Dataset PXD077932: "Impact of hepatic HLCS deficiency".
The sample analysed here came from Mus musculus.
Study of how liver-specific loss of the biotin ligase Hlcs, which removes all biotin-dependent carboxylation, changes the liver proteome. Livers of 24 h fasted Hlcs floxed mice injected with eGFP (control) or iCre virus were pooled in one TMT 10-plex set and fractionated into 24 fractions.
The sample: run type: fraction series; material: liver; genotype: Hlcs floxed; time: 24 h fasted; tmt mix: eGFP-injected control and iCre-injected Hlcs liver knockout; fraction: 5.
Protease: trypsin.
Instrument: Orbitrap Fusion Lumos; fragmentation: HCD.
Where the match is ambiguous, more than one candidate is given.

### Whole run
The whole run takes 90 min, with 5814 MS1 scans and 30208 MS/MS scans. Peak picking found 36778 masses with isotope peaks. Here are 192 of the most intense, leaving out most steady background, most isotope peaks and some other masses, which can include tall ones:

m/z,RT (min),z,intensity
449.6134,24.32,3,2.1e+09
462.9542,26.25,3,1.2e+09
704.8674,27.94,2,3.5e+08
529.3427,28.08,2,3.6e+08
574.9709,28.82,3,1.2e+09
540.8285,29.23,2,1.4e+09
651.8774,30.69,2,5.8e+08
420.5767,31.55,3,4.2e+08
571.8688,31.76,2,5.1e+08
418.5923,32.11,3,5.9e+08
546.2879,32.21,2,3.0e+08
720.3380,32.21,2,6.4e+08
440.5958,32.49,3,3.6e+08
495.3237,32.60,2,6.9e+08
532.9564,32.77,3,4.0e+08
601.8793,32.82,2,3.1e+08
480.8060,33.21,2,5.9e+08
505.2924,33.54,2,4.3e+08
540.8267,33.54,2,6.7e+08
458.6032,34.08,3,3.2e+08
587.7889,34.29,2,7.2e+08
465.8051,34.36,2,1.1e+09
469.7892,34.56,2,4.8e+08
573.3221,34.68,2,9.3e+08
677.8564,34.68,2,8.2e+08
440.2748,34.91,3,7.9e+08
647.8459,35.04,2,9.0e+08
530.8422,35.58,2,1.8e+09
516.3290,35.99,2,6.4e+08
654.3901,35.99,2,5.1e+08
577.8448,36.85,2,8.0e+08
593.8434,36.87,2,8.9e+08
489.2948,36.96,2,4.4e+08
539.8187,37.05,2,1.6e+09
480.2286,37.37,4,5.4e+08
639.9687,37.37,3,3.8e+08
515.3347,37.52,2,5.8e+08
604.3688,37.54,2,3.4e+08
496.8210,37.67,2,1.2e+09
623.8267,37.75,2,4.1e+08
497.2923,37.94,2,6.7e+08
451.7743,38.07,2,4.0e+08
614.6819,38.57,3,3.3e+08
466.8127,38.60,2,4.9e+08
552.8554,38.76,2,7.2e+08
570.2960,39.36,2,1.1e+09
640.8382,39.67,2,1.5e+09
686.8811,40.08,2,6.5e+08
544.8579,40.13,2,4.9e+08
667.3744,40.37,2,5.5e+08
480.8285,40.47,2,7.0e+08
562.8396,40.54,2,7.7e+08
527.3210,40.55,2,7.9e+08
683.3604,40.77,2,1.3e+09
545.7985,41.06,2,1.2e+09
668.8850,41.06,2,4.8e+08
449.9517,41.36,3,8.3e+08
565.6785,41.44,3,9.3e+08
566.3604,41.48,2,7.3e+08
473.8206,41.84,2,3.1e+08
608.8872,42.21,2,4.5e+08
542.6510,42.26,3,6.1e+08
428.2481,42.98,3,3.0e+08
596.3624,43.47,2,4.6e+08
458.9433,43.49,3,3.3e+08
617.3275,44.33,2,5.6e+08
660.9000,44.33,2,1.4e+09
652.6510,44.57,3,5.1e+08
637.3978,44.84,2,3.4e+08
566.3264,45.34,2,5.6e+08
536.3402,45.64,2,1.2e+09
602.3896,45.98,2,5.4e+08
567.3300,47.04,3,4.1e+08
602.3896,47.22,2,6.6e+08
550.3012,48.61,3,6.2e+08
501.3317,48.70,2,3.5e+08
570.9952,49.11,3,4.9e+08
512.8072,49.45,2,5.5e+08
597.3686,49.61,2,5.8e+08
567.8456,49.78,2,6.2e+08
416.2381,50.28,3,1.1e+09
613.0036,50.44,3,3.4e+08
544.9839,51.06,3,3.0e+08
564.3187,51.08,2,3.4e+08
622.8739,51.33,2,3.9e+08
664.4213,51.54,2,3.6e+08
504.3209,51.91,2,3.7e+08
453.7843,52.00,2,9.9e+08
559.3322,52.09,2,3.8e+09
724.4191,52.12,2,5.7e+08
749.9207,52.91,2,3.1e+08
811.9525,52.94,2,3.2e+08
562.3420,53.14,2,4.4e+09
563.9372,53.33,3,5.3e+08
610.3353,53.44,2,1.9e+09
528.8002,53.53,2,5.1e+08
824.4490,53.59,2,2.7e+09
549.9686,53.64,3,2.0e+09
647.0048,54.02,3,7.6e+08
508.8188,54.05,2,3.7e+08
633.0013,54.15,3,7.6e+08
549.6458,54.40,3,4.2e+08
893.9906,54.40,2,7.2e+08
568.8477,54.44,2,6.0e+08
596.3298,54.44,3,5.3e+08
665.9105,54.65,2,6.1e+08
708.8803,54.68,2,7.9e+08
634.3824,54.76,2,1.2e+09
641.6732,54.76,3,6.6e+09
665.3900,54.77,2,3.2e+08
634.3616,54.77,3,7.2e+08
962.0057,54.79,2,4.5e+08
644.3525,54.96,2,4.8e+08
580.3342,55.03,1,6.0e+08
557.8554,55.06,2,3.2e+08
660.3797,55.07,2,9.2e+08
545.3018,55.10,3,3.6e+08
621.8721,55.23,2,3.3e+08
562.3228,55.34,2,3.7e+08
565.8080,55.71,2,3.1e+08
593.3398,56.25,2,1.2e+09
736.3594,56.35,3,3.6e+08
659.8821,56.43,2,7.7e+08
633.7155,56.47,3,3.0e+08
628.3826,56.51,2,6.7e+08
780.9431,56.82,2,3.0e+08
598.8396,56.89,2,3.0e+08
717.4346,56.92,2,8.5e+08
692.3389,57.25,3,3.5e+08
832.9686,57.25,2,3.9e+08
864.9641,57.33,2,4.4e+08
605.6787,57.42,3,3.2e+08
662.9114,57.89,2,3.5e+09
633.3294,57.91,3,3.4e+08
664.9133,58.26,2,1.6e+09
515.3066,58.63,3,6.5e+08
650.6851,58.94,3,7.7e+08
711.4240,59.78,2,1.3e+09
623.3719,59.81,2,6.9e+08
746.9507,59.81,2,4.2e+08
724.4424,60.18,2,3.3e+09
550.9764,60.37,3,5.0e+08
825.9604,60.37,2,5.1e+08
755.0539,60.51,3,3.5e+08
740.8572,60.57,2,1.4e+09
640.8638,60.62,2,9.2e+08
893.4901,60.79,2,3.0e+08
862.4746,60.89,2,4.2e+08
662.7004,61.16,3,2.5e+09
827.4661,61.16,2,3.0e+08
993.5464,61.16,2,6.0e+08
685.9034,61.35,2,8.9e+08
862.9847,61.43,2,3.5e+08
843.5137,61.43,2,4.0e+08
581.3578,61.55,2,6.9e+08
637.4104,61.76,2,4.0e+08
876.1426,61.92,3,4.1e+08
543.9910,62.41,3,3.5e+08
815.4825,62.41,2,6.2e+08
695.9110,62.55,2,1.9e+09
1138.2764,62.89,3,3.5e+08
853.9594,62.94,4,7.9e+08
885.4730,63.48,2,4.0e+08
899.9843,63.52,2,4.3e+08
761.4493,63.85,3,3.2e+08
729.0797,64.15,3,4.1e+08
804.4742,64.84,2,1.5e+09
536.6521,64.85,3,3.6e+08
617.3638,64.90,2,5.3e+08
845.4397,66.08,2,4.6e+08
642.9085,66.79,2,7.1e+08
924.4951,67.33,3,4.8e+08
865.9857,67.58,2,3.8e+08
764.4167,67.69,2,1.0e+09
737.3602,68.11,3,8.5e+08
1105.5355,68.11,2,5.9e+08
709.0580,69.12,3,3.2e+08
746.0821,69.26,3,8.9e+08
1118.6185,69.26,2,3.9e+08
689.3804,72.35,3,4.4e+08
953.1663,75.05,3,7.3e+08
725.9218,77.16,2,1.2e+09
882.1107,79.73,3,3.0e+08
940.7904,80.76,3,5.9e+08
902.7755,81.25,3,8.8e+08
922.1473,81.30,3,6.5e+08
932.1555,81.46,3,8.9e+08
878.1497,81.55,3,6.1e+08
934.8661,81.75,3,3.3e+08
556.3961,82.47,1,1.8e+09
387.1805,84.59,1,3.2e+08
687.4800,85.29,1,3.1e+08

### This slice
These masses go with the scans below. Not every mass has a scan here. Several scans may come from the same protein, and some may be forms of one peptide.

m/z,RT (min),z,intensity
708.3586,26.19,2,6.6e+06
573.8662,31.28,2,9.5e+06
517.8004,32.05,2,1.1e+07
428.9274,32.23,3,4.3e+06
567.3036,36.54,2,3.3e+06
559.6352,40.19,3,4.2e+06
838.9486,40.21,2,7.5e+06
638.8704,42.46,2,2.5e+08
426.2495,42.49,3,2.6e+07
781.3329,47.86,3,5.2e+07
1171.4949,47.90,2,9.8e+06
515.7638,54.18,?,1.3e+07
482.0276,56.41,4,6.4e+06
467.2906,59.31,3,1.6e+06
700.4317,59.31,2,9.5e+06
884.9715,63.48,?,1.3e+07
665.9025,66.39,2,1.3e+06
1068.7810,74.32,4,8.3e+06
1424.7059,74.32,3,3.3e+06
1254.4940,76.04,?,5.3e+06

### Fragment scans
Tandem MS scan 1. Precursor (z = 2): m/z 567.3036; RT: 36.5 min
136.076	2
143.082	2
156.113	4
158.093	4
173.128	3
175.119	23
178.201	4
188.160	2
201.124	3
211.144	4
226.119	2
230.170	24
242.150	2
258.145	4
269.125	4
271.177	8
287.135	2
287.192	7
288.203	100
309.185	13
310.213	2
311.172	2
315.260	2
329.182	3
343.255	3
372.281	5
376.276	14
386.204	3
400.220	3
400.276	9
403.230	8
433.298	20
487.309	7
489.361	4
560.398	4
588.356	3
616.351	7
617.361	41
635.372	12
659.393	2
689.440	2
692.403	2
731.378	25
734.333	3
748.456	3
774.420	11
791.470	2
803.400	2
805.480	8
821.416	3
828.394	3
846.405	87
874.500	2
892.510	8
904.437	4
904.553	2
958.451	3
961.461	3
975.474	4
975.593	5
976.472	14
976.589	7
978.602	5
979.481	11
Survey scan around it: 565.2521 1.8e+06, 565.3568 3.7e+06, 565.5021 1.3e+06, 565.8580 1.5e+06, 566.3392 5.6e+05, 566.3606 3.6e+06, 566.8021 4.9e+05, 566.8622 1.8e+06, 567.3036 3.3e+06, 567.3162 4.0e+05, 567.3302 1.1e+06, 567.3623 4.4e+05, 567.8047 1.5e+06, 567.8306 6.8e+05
Explained peaks: 175.119 [y1 +R], 288.203 [y2 +I], 403.230 [y3 +D], 734.333 [y6 +SED], 287.192 [b1 +(+229.16)-G], 400.276 [b2 +L], 487.309 [b3 +S], 616.351 [b4 +E], 731.378 [b5 +D], 846.405 [b6 +D], 158.093 [y1-NH3], 271.177 [y2-NH3], 386.204 [y3-NH3], 828.394 [b6-H2O], 372.281 [a2], 588.356 [a4], 173.128 [internal LS-CO], 201.124 [internal LS], 230.170 [cleaved tag]
Peptide: (+229.16)-GLSEDDIR
Certainty: high, 99%

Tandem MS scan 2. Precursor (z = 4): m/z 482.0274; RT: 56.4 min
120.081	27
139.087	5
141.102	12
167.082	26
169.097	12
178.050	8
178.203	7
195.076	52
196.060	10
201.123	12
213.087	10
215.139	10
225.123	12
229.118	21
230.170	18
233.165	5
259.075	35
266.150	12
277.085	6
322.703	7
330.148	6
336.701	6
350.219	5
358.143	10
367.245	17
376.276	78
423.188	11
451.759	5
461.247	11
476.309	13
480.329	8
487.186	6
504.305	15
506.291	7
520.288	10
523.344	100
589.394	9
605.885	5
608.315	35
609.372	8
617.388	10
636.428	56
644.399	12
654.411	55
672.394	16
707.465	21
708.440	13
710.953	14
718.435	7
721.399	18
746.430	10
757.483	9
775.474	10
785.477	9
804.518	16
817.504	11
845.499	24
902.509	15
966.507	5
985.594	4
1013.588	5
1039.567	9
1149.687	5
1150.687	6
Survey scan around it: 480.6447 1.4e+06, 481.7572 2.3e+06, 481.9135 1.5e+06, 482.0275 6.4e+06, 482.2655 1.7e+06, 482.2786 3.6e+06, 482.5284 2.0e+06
Explained peaks: 376.276 [y1 +K(+229.16)], 523.344 [y2 +F], 636.428 [y3 +L], 707.465 [y4 +A], 804.518 [y5 +P], 605.885 [y8++ +LRH], 654.411 [y9++ +P], 710.953 [y10++ +L], 775.474 [y11++ +E], 277.085 [b2 +EM(+15.99)], 213.087 [b2-CH4SO], 259.075 [b2-H2O], 358.143 [b3-H2O], 487.186 [b4-H2O], 966.507 [b8-H2O], 141.102 [internal PA-CO], 169.097 [internal PA], 201.123 [internal VE-CO], 229.118 [internal VE], 367.245 [internal PLR], 480.329 [internal LPLR], 504.305 [internal PLRH], 672.394 [internal PLRHPA], 120.081 [imm. F], 230.170 [cleaved tag]
Peptide: EM(+15.99)VELPLRHPALFK(+229.16)
Certainty: high, 99%

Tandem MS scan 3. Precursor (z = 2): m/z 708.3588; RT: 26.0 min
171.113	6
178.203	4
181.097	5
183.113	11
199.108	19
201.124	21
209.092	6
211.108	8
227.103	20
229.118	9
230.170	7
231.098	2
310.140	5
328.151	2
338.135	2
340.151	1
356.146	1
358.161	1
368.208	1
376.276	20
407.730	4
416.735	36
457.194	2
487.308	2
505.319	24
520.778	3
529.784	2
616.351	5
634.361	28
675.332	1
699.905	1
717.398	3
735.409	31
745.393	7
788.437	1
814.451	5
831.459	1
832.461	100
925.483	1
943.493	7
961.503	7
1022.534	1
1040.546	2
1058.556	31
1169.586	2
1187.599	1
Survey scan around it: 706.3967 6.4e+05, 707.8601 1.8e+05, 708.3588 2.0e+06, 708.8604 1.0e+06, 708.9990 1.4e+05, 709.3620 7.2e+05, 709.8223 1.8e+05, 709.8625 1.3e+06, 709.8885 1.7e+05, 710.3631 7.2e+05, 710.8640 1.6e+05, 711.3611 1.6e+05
Explained peaks: 376.276 [y1 +K(+229.16)], 505.319 [y2 +E], 634.361 [y3 +E], 735.409 [y4 +T], 832.461 [y5 +P], 416.735 [y5++], 961.503 [y6 +E], 1058.556 [y7 +P], 529.784 [y7++], 1187.599 [y8 +E], 229.118 [b2 +EV], 358.161 [b3 +E], 487.308 [y2-H2O], 616.351 [y3-H2O], 717.398 [y4-H2O], 814.451 [y5-H2O], 407.730 [y5-H2O++], 943.493 [y6-H2O], 1040.546 [y7-H2O], 520.778 [y7-H2O++], 1169.586 [y8-H2O], 211.108 [b2-H2O], 340.151 [b3-H2O], 201.124 [a2], 171.113 [internal PT-CO], 181.097 [internal PT-H2O], 199.108 [internal PT], 209.092 [internal EP-H2O], 227.103 [internal EP], 231.098 [internal TE], 310.140 [internal EPT-H2O], 328.151 [internal EPT], 338.135 [internal EPE-H2O], 356.146 [internal EPE], 457.194 [internal EPTE], 230.170 [cleaved tag]
Peptide: EVEPEPTEEK(+229.16)
Certainty: high, 99%

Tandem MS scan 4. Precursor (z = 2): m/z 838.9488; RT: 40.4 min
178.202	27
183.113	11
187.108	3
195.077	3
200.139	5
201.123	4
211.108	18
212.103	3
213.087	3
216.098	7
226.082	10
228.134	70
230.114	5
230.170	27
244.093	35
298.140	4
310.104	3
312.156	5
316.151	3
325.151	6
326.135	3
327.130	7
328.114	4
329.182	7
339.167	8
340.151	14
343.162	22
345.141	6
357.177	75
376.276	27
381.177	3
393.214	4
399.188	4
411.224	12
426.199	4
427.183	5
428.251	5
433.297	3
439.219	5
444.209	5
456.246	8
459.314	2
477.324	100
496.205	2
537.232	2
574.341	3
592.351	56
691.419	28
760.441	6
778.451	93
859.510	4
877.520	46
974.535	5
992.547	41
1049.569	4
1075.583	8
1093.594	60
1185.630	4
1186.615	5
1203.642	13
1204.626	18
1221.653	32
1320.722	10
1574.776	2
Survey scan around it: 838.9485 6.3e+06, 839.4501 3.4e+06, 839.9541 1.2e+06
Explained peaks: 376.276 [y1 +K(+229.16)], 477.324 [y2 +T], 592.351 [y3 +D], 691.419 [y4 +V], 778.451 [y5 +S], 877.520 [y6 +V], 992.547 [y7 +D], 1093.594 [y8 +T], 1221.653 [y9 +Q], 1320.722 [y10 +V], 228.134 [b2 +IN], 357.177 [b3 +E], 456.246 [b4 +V], 459.314 [y2-H2O], 574.341 [y3-H2O], 760.441 [y5-H2O], 859.510 [y6-H2O], 974.535 [y7-H2O], 1075.583 [y8-H2O], 1203.642 [y9-H2O], 1204.626 [y9-NH3], 211.108 [b2-NH3], 339.167 [b3-H2O], 340.151 [b3-NH3], 439.219 [b4-NH3], 200.139 [a2], 329.182 [a3], 428.251 [a4], 187.108 [internal VS], 212.103 [internal QT-H2O], 216.098 [internal NE-CO], 226.082 [internal NE-H2O], 230.114 [internal QT], 244.093 [internal NE], 298.140 [internal TDV-H2O], 316.151 [internal TDV], 325.151 [internal NEV-H2O], 327.130 [internal QTD-H2O], 343.162 [internal NEV], 345.141 [internal QTD], 444.209 [internal VQTD], 230.170 [cleaved tag]
Peptide: INEVQTDVSVDTK(+229.16)
Certainty: high, 99%

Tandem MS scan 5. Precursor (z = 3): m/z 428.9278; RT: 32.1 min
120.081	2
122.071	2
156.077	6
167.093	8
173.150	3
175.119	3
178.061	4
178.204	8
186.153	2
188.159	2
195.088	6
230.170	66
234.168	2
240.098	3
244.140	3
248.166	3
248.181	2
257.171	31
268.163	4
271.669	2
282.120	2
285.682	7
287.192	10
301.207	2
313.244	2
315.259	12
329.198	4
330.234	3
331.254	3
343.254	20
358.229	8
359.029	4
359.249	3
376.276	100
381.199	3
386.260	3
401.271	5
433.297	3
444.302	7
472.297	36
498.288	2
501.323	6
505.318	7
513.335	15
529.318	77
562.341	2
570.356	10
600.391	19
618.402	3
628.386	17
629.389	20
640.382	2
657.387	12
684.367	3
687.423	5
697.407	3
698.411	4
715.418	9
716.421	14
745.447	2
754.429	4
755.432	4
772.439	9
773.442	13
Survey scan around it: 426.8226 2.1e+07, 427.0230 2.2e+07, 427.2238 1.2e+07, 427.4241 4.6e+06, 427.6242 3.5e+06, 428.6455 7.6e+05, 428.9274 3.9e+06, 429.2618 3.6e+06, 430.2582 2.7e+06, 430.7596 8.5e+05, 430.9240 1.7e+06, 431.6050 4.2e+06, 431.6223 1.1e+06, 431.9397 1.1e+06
Explained peaks: 376.276 [y1 +K(+229.16)], 513.335 [y2 +H], 257.171 [y2++], 570.356 [y3 +G], 285.682 [y3++], 657.387 [y4 +S], 329.198 [y4++], 343.254 [b1 +(+229.16)-L], 472.297 [b2 +E], 529.318 [b3 +G], 628.386 [b4 +V], 715.418 [b5 +S], 772.439 [b6 +G], 359.249 [y1-NH3], 697.407 [b5-H2O], 754.429 [b6-H2O], 315.259 [a1], 444.302 [a2], 501.323 [a3], 600.391 [a4], 687.423 [a5], 167.093 [internal GH-CO], 195.088 [internal GH], 282.120 [internal SGH], 230.170 [cleaved tag]
Peptide: (+229.16)-LEGVSGHK(+229.16)
Certainty: high, 99%

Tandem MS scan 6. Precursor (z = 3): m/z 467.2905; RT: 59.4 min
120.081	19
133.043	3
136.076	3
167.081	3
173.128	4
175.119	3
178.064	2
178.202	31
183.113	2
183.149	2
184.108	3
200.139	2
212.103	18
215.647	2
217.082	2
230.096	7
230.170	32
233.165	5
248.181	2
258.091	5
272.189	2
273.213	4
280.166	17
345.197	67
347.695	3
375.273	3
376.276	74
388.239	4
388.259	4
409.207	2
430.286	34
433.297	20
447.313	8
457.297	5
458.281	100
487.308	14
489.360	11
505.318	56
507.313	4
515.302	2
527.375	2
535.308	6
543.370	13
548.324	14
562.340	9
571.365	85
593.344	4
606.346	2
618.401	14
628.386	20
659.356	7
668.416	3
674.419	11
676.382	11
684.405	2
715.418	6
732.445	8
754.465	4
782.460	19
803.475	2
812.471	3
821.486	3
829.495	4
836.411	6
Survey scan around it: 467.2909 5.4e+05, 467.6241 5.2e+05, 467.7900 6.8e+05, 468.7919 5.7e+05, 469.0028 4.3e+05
Explained peaks: 376.276 [y1 +K(+229.16)], 505.318 [y2 +E], 618.401 [y3 +I], 732.445 [y4 +N], 829.495 [y5 +P], 345.197 [b1 +(+229.16)-D], 458.281 [b2 +I], 571.365 [b3 +I], 668.416 [b4 +P], 782.460 [b5 +N], 487.308 [y2-H2O], 715.418 [y4-NH3], 812.471 [y5-NH3], 430.286 [a2], 543.370 [a3], 754.465 [a5], 184.108 [internal PN-CO], 212.103 [internal PN], 230.170 [cleaved tag]
Peptide: (+229.16)-DIIPNIEK(+229.16)
Certainty: high, 99%

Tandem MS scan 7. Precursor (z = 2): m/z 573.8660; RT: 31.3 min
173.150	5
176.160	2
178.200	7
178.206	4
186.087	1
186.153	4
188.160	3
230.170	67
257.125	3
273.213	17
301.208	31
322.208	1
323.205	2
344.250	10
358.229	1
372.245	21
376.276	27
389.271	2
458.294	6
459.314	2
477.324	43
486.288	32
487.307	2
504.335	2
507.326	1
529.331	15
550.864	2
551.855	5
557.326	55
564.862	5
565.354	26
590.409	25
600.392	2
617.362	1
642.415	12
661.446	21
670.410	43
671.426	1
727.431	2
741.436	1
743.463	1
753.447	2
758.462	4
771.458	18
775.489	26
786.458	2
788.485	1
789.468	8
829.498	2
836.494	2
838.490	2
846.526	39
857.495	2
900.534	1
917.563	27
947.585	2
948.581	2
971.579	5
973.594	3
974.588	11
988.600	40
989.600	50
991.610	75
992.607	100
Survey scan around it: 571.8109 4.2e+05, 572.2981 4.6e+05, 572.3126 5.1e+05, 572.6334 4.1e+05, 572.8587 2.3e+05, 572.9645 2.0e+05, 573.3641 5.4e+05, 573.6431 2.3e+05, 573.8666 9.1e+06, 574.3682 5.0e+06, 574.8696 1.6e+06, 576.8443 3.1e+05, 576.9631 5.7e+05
Explained peaks: 376.276 [y1 +K(+229.16)], 477.324 [y2 +T], 590.409 [y3 +I], 661.446 [y4 +A], 775.489 [y5 +N], 846.526 [y6 +A], 301.208 [b1 +(+229.16)-A], 372.245 [b2 +A], 486.288 [b3 +N], 557.326 [b4 +A], 670.410 [b5 +I], 771.458 [b6 +T], 459.314 [y2-H2O], 758.462 [y5-NH3], 829.498 [y6-NH3], 753.447 [b6-H2O], 273.213 [a1], 344.250 [a2], 458.294 [a3], 529.331 [a4], 642.415 [a5], 743.463 [a6], 564.862 [precursor-H2O++], 565.354 [precursor-NH3++], 186.087 [internal AN], 257.125 [internal ANA], 230.170 [cleaved tag]
Peptide: (+229.16)-AANAITK(+229.16)
Certainty: high, 99%

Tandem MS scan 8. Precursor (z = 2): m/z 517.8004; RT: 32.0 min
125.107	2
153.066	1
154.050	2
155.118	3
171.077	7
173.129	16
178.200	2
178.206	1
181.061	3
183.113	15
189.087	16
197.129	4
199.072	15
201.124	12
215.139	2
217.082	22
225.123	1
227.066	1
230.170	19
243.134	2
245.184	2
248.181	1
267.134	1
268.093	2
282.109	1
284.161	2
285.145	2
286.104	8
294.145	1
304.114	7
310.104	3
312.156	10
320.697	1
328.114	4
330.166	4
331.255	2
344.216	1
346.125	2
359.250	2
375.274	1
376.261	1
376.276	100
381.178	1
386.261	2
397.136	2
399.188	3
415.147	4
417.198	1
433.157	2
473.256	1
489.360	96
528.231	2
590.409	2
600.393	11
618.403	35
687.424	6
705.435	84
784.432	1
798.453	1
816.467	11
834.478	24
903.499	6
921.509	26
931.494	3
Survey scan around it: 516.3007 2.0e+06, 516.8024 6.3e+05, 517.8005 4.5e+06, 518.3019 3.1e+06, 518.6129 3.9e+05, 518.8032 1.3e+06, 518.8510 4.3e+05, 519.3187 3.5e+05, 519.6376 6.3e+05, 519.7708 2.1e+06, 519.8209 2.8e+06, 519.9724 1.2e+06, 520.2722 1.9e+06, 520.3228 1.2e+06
Explained peaks: 376.276 [y1 +K(+229.16)], 489.360 [y2 +L], 618.403 [y3 +E], 705.435 [y4 +S], 834.478 [y5 +E], 921.509 [y6 +S], 201.124 [b2 +LS], 330.166 [b3 +E], 417.198 [b4 +S], 359.250 [y1-NH3], 600.393 [y3-H2O], 687.424 [y4-H2O], 344.216 [y4-H2O++], 816.467 [y5-H2O], 903.499 [y6-H2O], 183.113 [b2-H2O], 312.156 [b3-H2O], 399.188 [b4-H2O], 528.231 [b5-H2O], 173.129 [a2], 189.087 [internal SE-CO], 199.072 [internal SE-H2O], 215.139 [internal EL-CO], 217.082 [internal SE], 225.123 [internal EL-H2O], 243.134 [internal EL], 286.104 [internal SES-H2O], 304.114 [internal SES], 328.114 [internal ESE-H2O], 346.125 [internal ESE], 433.157 [internal SESE], 230.170 [cleaved tag]
Peptide: LSESELK(+229.16)
Certainty: high, 99%

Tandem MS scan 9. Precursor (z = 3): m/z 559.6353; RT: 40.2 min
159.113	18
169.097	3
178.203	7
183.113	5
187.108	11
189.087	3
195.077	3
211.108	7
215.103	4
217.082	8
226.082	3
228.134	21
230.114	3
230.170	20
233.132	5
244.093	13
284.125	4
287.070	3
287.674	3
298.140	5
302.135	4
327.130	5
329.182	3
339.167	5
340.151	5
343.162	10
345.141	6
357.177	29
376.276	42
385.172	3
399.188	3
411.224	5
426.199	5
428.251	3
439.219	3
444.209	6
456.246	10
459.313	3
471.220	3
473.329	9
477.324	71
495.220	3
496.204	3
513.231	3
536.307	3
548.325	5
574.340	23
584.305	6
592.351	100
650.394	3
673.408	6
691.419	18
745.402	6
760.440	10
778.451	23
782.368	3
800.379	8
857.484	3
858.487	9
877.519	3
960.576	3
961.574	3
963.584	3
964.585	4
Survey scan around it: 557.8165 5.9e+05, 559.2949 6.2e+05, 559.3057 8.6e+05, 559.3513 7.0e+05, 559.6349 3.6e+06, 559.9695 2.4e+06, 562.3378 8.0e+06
The same neutral mass as scan 4, in a different charge state and at about the same time. The peaks in common include scan 4's b3, b4, y1, y2, y3, y4, y5 and y6.
Explained peaks: 376.276 [y1 +K(+229.16)], 477.324 [y2 +T], 592.351 [y3 +D], 691.419 [y4 +V], 778.451 [y5 +S], 877.519 [y6 +V], 228.134 [b2 +IN], 357.177 [b3 +E], 456.246 [b4 +V], 584.305 [b5 +Q], 800.379 [b7 +TD], 459.313 [y2-H2O], 574.340 [y3-H2O], 287.674 [y3-H2O++], 673.408 [y4-H2O], 760.440 [y5-H2O], 211.108 [b2-NH3], 339.167 [b3-H2O], 340.151 [b3-NH3], 439.219 [b4-NH3], 782.368 [b7-H2O], 329.182 [a3], 428.251 [a4], 159.113 [internal VS-CO], 169.097 [internal VS-H2O], 187.108 [internal VS], 189.087 [internal TD-CO], 215.103 [internal DV], 217.082 [internal TD], 226.082 [internal NE-H2O], 230.114 [internal QT], 244.093 [internal NE], 284.125 [internal DVS-H2O], 302.135 [internal DVS], 327.130 [internal QTD-H2O], 343.162 [internal NEV], 345.141 [internal QTD], 444.209 [internal VQTD], 471.220 [internal NEVQ], 230.170 [cleaved tag]
Peptide: INEVQTDVSVDTK(+229.16)
Certainty: high, 99%

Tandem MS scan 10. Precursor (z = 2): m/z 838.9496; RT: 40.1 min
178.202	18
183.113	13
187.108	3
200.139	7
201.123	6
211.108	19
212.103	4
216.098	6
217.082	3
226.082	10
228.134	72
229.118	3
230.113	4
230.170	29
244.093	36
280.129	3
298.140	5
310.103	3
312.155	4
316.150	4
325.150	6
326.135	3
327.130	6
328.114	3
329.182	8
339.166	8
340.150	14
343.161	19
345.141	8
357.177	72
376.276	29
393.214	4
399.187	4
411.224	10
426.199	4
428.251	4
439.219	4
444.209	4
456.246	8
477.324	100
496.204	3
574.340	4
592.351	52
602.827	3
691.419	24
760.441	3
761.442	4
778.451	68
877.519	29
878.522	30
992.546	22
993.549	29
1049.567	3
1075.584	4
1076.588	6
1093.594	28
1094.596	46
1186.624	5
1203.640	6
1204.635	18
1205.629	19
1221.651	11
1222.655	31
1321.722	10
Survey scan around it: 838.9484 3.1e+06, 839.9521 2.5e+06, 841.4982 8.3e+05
The same neutral mass as scan 9, in a different charge state and at about the same time. The peaks in common include scan 9's b3, b4, y1, y2, y3, y4, y5 and y6.
Explained peaks: 376.276 [y1 +K(+229.16)], 477.324 [y2 +T], 592.351 [y3 +D], 691.419 [y4 +V], 778.451 [y5 +S], 877.519 [y6 +V], 992.546 [y7 +D], 1093.594 [y8 +T], 1221.651 [y9 +Q], 228.134 [b2 +IN], 357.177 [b3 +E], 456.246 [b4 +V], 574.340 [y3-H2O], 760.441 [y5-H2O], 1075.584 [y8-H2O], 1203.640 [y9-H2O], 1204.635 [y9-NH3], 211.108 [b2-NH3], 339.166 [b3-H2O], 340.150 [b3-NH3], 439.219 [b4-NH3], 200.139 [a2], 329.182 [a3], 428.251 [a4], 187.108 [internal VS], 201.123 [internal EV-CO], 212.103 [internal QT-H2O], 216.098 [internal NE-CO], 217.082 [internal TD], 226.082 [internal NE-H2O], 229.118 [internal EV], 230.113 [internal QT], 244.093 [internal NE], 298.140 [internal TDV-H2O], 316.150 [internal TDV], 325.150 [internal NEV-H2O], 327.130 [internal QTD-H2O], 343.161 [internal NEV], 345.141 [internal QTD], 444.209 [internal VQTD], 230.170 [cleaved tag], 878.522 [y6 iso1], 1205.629 [y9-NH3 iso1]
Peptide: INEVQTDVSVDTK(+229.16)
Certainty: high, 99%

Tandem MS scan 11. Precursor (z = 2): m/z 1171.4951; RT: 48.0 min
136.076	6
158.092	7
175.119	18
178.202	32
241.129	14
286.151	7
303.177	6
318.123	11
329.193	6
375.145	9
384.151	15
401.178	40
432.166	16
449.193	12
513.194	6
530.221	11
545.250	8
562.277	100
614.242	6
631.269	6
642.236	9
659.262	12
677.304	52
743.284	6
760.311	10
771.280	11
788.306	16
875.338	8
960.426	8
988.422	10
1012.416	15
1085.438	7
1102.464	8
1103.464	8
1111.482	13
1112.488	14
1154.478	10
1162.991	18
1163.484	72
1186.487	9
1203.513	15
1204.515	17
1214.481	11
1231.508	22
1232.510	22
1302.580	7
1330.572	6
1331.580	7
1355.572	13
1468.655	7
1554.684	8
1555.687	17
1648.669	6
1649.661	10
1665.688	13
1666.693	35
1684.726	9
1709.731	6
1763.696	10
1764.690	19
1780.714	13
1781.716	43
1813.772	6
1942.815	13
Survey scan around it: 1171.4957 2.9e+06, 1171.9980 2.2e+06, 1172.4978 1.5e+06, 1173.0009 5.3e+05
Explained peaks: 175.119 [y1 +R], 449.193 [y4 +GGC(+57.02)], 562.277 [y5 +I], 677.304 [y6 +D], 1012.416 [y9 +GYD], 1111.482 [y10 +V], 1554.684 [y14], 286.151 [b2 +RE], 401.178 [b3 +D], 530.221 [b4 +E], 659.262 [b5 +E], 788.306 [b6 +E], 875.338 [b7 +S], 988.422 [b8 +L], 1102.464 [b9 +N], 1231.508 [b10 +E], 1330.572 [b11 +V], 1665.688 [b14 +GYD], 1780.714 [b15 +D], 158.092 [y1-NH3], 318.123 [y2-NH3], 375.145 [y3-NH3], 432.166 [y4-NH3], 545.250 [y5-NH3], 1666.693 [y15-NH3], 384.151 [b3-NH3], 513.194 [b4-NH3], 642.236 [b5-NH3], 771.280 [b6-NH3], 1085.438 [b9-NH3], 1214.481 [b10-NH3], 1648.669 [b14-NH3], 1763.696 [b15-NH3], 631.269 [a5], 760.311 [a6], 960.426 [a8], 1203.513 [a10], 1302.580 [a11], 1162.991 [precursor-NH3++], 136.076 [imm. Y], 1103.464 [b9 iso1], 1112.488 [y10 iso1], 1204.515 [a10 iso1], 1232.510 [b10 iso1], 1331.580 [b11 iso1], 1649.661 [b14-NH3 iso1], 1764.690 [b15-NH3 iso1]
Peptide: REDEEESLNEVGYDDIGGC(+57.02)R
Certainty: high, 99%

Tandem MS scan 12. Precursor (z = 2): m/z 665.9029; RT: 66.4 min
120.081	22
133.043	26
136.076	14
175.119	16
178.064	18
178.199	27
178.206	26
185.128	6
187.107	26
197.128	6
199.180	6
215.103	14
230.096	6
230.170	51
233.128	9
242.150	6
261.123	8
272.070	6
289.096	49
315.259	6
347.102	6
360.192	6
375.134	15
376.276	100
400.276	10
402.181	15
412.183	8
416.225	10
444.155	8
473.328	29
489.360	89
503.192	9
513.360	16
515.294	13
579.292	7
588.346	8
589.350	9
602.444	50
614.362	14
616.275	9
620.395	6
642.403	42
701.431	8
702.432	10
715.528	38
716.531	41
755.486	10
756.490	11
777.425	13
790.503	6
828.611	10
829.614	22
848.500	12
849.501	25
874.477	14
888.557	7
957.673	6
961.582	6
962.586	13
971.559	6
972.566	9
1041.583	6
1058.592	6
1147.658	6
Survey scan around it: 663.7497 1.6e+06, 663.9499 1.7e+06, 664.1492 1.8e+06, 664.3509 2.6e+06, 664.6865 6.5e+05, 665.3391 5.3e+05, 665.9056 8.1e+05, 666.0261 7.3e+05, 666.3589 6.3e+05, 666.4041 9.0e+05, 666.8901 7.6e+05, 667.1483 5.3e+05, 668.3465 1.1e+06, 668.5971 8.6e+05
Explained peaks: 376.276 [y1 +K(+229.16)], 489.360 [y2 +L], 602.444 [y3 +I], 715.528 [y4 +L], 828.611 [y5 +L], 215.103 [b2 +DV], 375.134 [b3 +C(+57.02)], 503.192 [b4 +Q], 616.275 [b5 +L], 187.107 [a2], 402.181 [internal C(+57.02)QL], 133.043 [imm. C(cam)], 230.170 [cleaved tag]
Peptide: DVC(+57.02)QLLILK(+229.16)
Certainty: high, 99%

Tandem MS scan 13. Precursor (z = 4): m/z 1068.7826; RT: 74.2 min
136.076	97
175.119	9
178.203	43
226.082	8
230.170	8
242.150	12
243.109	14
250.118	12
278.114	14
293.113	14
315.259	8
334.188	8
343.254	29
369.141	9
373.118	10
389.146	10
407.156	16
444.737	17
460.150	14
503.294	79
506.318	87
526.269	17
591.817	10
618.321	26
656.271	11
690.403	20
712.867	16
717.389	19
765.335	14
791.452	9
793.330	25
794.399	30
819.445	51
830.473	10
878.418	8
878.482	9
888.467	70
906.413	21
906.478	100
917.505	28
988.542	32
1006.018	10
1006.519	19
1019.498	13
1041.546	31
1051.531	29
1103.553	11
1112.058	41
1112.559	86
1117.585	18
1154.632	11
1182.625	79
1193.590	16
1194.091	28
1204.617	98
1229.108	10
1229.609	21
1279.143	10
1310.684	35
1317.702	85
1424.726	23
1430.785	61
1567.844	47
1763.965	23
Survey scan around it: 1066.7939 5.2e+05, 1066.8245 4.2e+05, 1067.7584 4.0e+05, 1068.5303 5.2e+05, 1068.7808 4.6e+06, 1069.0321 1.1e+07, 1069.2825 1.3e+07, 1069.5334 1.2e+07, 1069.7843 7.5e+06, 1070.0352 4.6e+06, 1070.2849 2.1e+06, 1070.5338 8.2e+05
Explained peaks: 175.119 [y1 +R], 503.294 [y4 +LNT], 618.321 [y5 +D], 717.389 [y6 +V], 830.473 [y7 +L], 917.505 [y8 +S], 988.542 [y9 +A], 1117.585 [y10 +E], 1204.617 [y11 +S], 1317.702 [y12 +I], 1430.785 [y13 +L], 1567.844 [y14 +H], 1763.965 [y16 +PV], 1006.018 [y18++ +C(+57.02)S], 1112.058 [y20++ +PD], 1193.590 [y21++ +Y], 1229.108 [y22++ +A], 343.254 [b1 +(+229.16)-L], 506.318 [b2 +Y], 690.403 [b4 +PS], 819.445 [b5 +E], 906.478 [b6 +S], 1182.625 [b8 +YL], 1310.684 [b9 +Q], 1424.726 [b10 +N], 1103.553 [y20-NH3++], 888.467 [b6-H2O], 1051.531 [b7-H2O], 315.259 [a1], 791.452 [a5], 878.482 [a6], 1154.632 [a8], 242.150 [internal LQ], 243.109 [internal QN], 250.118 [internal NY-CO], 278.114 [internal NY], 293.113 [internal YE], 334.188 [internal PVH], 373.118 [internal PDC(+57.02)], 389.146 [internal NYE-H2O], 407.156 [internal NYE], 460.150 [internal PDC(+57.02)S], 656.271 [internal PDC(+57.02)SPV], 136.076 [imm. Y], 230.170 [cleaved tag], 1006.519 [y18++ iso1], 1112.559 [y20++ iso1], 1194.091 [y21++ iso1], 1229.609 [y22++ iso1]
Peptide: (+229.16)-LYPSESYLQNYEVAYPDC(+57.02)SPVHLISEASLVDLNTR
Certainty: high, 99%

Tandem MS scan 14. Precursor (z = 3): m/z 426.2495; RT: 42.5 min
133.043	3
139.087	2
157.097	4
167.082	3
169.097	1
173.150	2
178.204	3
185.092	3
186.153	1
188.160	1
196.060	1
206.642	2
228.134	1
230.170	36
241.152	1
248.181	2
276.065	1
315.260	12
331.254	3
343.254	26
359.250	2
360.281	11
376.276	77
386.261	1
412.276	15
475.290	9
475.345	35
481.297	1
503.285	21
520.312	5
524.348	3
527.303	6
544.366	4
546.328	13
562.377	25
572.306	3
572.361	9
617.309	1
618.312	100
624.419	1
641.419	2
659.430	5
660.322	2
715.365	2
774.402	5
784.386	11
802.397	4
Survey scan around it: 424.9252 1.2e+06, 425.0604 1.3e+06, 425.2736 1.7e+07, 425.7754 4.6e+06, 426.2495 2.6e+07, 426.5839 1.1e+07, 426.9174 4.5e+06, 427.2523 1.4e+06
Explained peaks: 376.276 [y1 +K(+229.16)], 475.345 [y2 +V], 562.377 [y3 +S], 659.430 [y4 +P], 343.254 [b1 +(+229.16)-L], 503.285 [b2 +C(+57.02)], 618.312 [b3 +D], 715.365 [b4 +P], 802.397 [b5 +S], 359.250 [y1-NH3], 544.366 [y3-H2O], 641.419 [y4-H2O], 784.386 [b5-H2O], 315.260 [a1], 475.290 [a2], 774.402 [a5], 157.097 [internal PS-CO], 167.082 [internal PS-H2O], 185.092 [internal PS], 276.065 [internal C(+57.02)D], 133.043 [imm. C(cam)], 230.170 [cleaved tag]
Peptide: (+229.16)-LC(+57.02)DPSVK(+229.16)
Certainty: high, 98%

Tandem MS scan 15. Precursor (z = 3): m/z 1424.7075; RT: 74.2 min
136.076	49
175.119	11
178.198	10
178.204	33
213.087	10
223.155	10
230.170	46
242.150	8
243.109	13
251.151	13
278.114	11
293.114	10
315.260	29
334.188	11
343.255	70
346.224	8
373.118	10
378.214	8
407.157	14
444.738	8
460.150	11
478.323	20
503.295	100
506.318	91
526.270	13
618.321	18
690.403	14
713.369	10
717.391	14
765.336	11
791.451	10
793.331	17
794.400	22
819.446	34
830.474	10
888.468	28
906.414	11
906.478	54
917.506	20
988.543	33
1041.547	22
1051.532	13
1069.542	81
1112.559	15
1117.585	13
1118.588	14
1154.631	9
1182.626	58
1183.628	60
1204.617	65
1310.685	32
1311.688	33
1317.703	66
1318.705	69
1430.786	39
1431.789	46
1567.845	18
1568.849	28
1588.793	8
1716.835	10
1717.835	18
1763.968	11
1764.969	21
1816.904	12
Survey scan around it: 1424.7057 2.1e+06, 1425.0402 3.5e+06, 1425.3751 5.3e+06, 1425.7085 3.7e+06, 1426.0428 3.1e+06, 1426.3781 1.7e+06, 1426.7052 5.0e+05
Same neutral mass as scan 13, in a different charge state and at about the same time. The peaks in common include that scan's y8, y9, y10, y11, y12, y13, y14 and y16.
Explained peaks: 175.119 [y1 +R], 503.295 [y4 +LNT], 618.321 [y5 +D], 717.391 [y6 +V], 830.474 [y7 +L], 917.506 [y8 +S], 988.543 [y9 +A], 1117.585 [y10 +E], 1204.617 [y11 +S], 1317.703 [y12 +I], 1430.786 [y13 +L], 1567.845 [y14 +H], 1763.968 [y16 +PV], 343.255 [b1 +(+229.16)-L], 506.318 [b2 +Y], 690.403 [b4 +PS], 819.446 [b5 +E], 906.478 [b6 +S], 1069.542 [b7 +Y], 1182.626 [b8 +L], 1310.685 [b9 +Q], 1716.835 [b12 +NYE], 888.468 [b6-H2O], 1051.532 [b7-H2O], 315.260 [a1], 478.323 [a2], 791.451 [a5], 1041.547 [a7], 1154.631 [a8], 213.087 [internal PD], 223.155 [internal HL-CO], 242.150 [internal LQ], 243.109 [internal QN], 251.151 [internal HL], 278.114 [internal NY], 293.114 [internal YE], 334.188 [internal PVH], 373.118 [internal PDC(+57.02)], 407.157 [internal NYE], 460.150 [internal PDC(+57.02)S], 136.076 [imm. Y], 230.170 [cleaved tag], 1118.588 [y10 iso1], 1183.628 [b8 iso1], 1311.688 [b9 iso1], 1318.705 [y12 iso1], 1431.789 [y13 iso1], 1568.849 [y14 iso1], 1717.835 [b12 iso1], 1764.969 [y16 iso1]
Peptide: (+229.16)-LYPSESYLQNYEVAYPDC(+57.02)SPVHLISEASLVDLNTR
Certainty: high, 99%

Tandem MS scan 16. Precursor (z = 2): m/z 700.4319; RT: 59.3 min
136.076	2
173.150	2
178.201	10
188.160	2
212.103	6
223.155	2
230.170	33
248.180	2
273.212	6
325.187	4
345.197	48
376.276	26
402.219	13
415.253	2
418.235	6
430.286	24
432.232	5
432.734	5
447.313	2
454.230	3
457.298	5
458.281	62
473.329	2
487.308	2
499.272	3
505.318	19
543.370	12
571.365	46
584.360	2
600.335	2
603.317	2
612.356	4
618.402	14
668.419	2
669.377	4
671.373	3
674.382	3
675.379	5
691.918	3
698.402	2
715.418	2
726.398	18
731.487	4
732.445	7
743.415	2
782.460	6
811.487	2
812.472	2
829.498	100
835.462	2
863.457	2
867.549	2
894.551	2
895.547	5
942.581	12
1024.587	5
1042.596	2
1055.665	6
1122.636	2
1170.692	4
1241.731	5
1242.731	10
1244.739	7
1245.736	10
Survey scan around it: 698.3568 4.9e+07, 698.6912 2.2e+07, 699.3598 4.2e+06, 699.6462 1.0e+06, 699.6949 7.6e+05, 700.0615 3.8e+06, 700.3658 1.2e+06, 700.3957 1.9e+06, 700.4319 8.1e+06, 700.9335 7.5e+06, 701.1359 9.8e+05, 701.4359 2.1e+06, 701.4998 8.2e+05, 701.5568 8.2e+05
Same neutral mass as scan 6, at another charge and at about the same time. Shared peaks include scan 6's b3, b4, b5, y1, y2, y3, y4 and y5.
Explained peaks: 376.276 [y1 +K(+229.16)], 505.318 [y2 +E], 618.402 [y3 +I], 732.445 [y4 +N], 829.498 [y5 +P], 415.253 [y5++], 942.581 [y6 +I], 1055.665 [y7 +I], 345.197 [b1 +(+229.16)-D], 458.281 [b2 +I], 571.365 [b3 +I], 668.419 [b4 +P], 782.460 [b5 +N], 895.547 [b6 +I], 1024.587 [b7 +E], 487.308 [y2-H2O], 715.418 [y4-NH3], 811.487 [y5-H2O], 812.472 [y5-NH3], 430.286 [a2], 543.370 [a3], 867.549 [a6], 691.918 [precursor-NH3++], 212.103 [internal PN], 325.187 [internal IPN], 454.230 [internal PNIE], 230.170 [cleaved tag]
Peptide: (+229.16)-DIIPNIEK(+229.16)
Certainty: high, 99%

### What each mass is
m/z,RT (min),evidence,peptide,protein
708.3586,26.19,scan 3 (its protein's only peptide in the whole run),EVEPEPTEEK(+229.16),Eif2s2 (rests on one peptide)
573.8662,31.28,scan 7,(+229.16)-AANAITK(+229.16),Tmod3
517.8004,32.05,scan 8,LSESELK(+229.16),Tmod3
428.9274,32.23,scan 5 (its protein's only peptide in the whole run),(+229.16)-LEGVSGHK(+229.16),Eng (rests on one peptide)
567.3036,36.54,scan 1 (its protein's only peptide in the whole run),(+229.16)-GLSEDDIR,Coq8b (rests on one peptide)
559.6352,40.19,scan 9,INEVQTDVSVDTK(+229.16),Twf1
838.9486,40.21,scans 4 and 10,INEVQTDVSVDTK(+229.16),Twf1
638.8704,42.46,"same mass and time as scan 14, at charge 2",(+229.16)-LC(+57.02)DPSVK(+229.16),Mtarc2 (or a close relative)
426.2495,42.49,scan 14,(+229.16)-LC(+57.02)DPSVK(+229.16),Mtarc2 (or a close relative)
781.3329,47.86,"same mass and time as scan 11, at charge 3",REDEEESLNEVGYDDIGGC(+57.02)R,Vcp
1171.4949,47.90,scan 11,REDEEESLNEVGYDDIGGC(+57.02)R,Vcp
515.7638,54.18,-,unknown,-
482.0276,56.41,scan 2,EM(+15.99)VELPLRHPALFK(+229.16),Vcp
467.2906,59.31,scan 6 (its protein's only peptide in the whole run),(+229.16)-DIIPNIEK(+229.16),Mrps15 (rests on one peptide)
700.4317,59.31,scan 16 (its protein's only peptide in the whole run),(+229.16)-DIIPNIEK(+229.16),Mrps15 (rests on one peptide)
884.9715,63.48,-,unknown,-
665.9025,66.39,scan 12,DVC(+57.02)QLLILK(+229.16),Grb14
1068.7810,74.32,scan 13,(+229.16)-LYPSESYLQNYEVAYPDC(+57.02)SPVHLISEASLVDLNTR,Mtarc2
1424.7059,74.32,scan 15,(+229.16)-LYPSESYLQNYEVAYPDC(+57.02)SPVHLISEASLVDLNTR,Mtarc2
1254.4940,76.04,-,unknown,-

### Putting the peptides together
- Scans 2 and 11: 2 peptides of Transitional endoplasmic reticulum ATPase (Vcp, Q01853). These scans cover residues 191-210 and 218-231 of its 806 residues.
- Scans 7 and 8: 2 peptides of Tropomodulin-3 (Tmod3, Q9JHJ0). These scans cover residues 24-30 and 331-337 of its 352 residues.
- Scans 13, 14 and 15: 2 peptides of Mitochondrial amidoxime reducing component 2 (Mtarc2, Q922Q1). These scans cover residues 194-228 and 300-306 of its 338 residues. 1 of the peptides could also come from a close relative.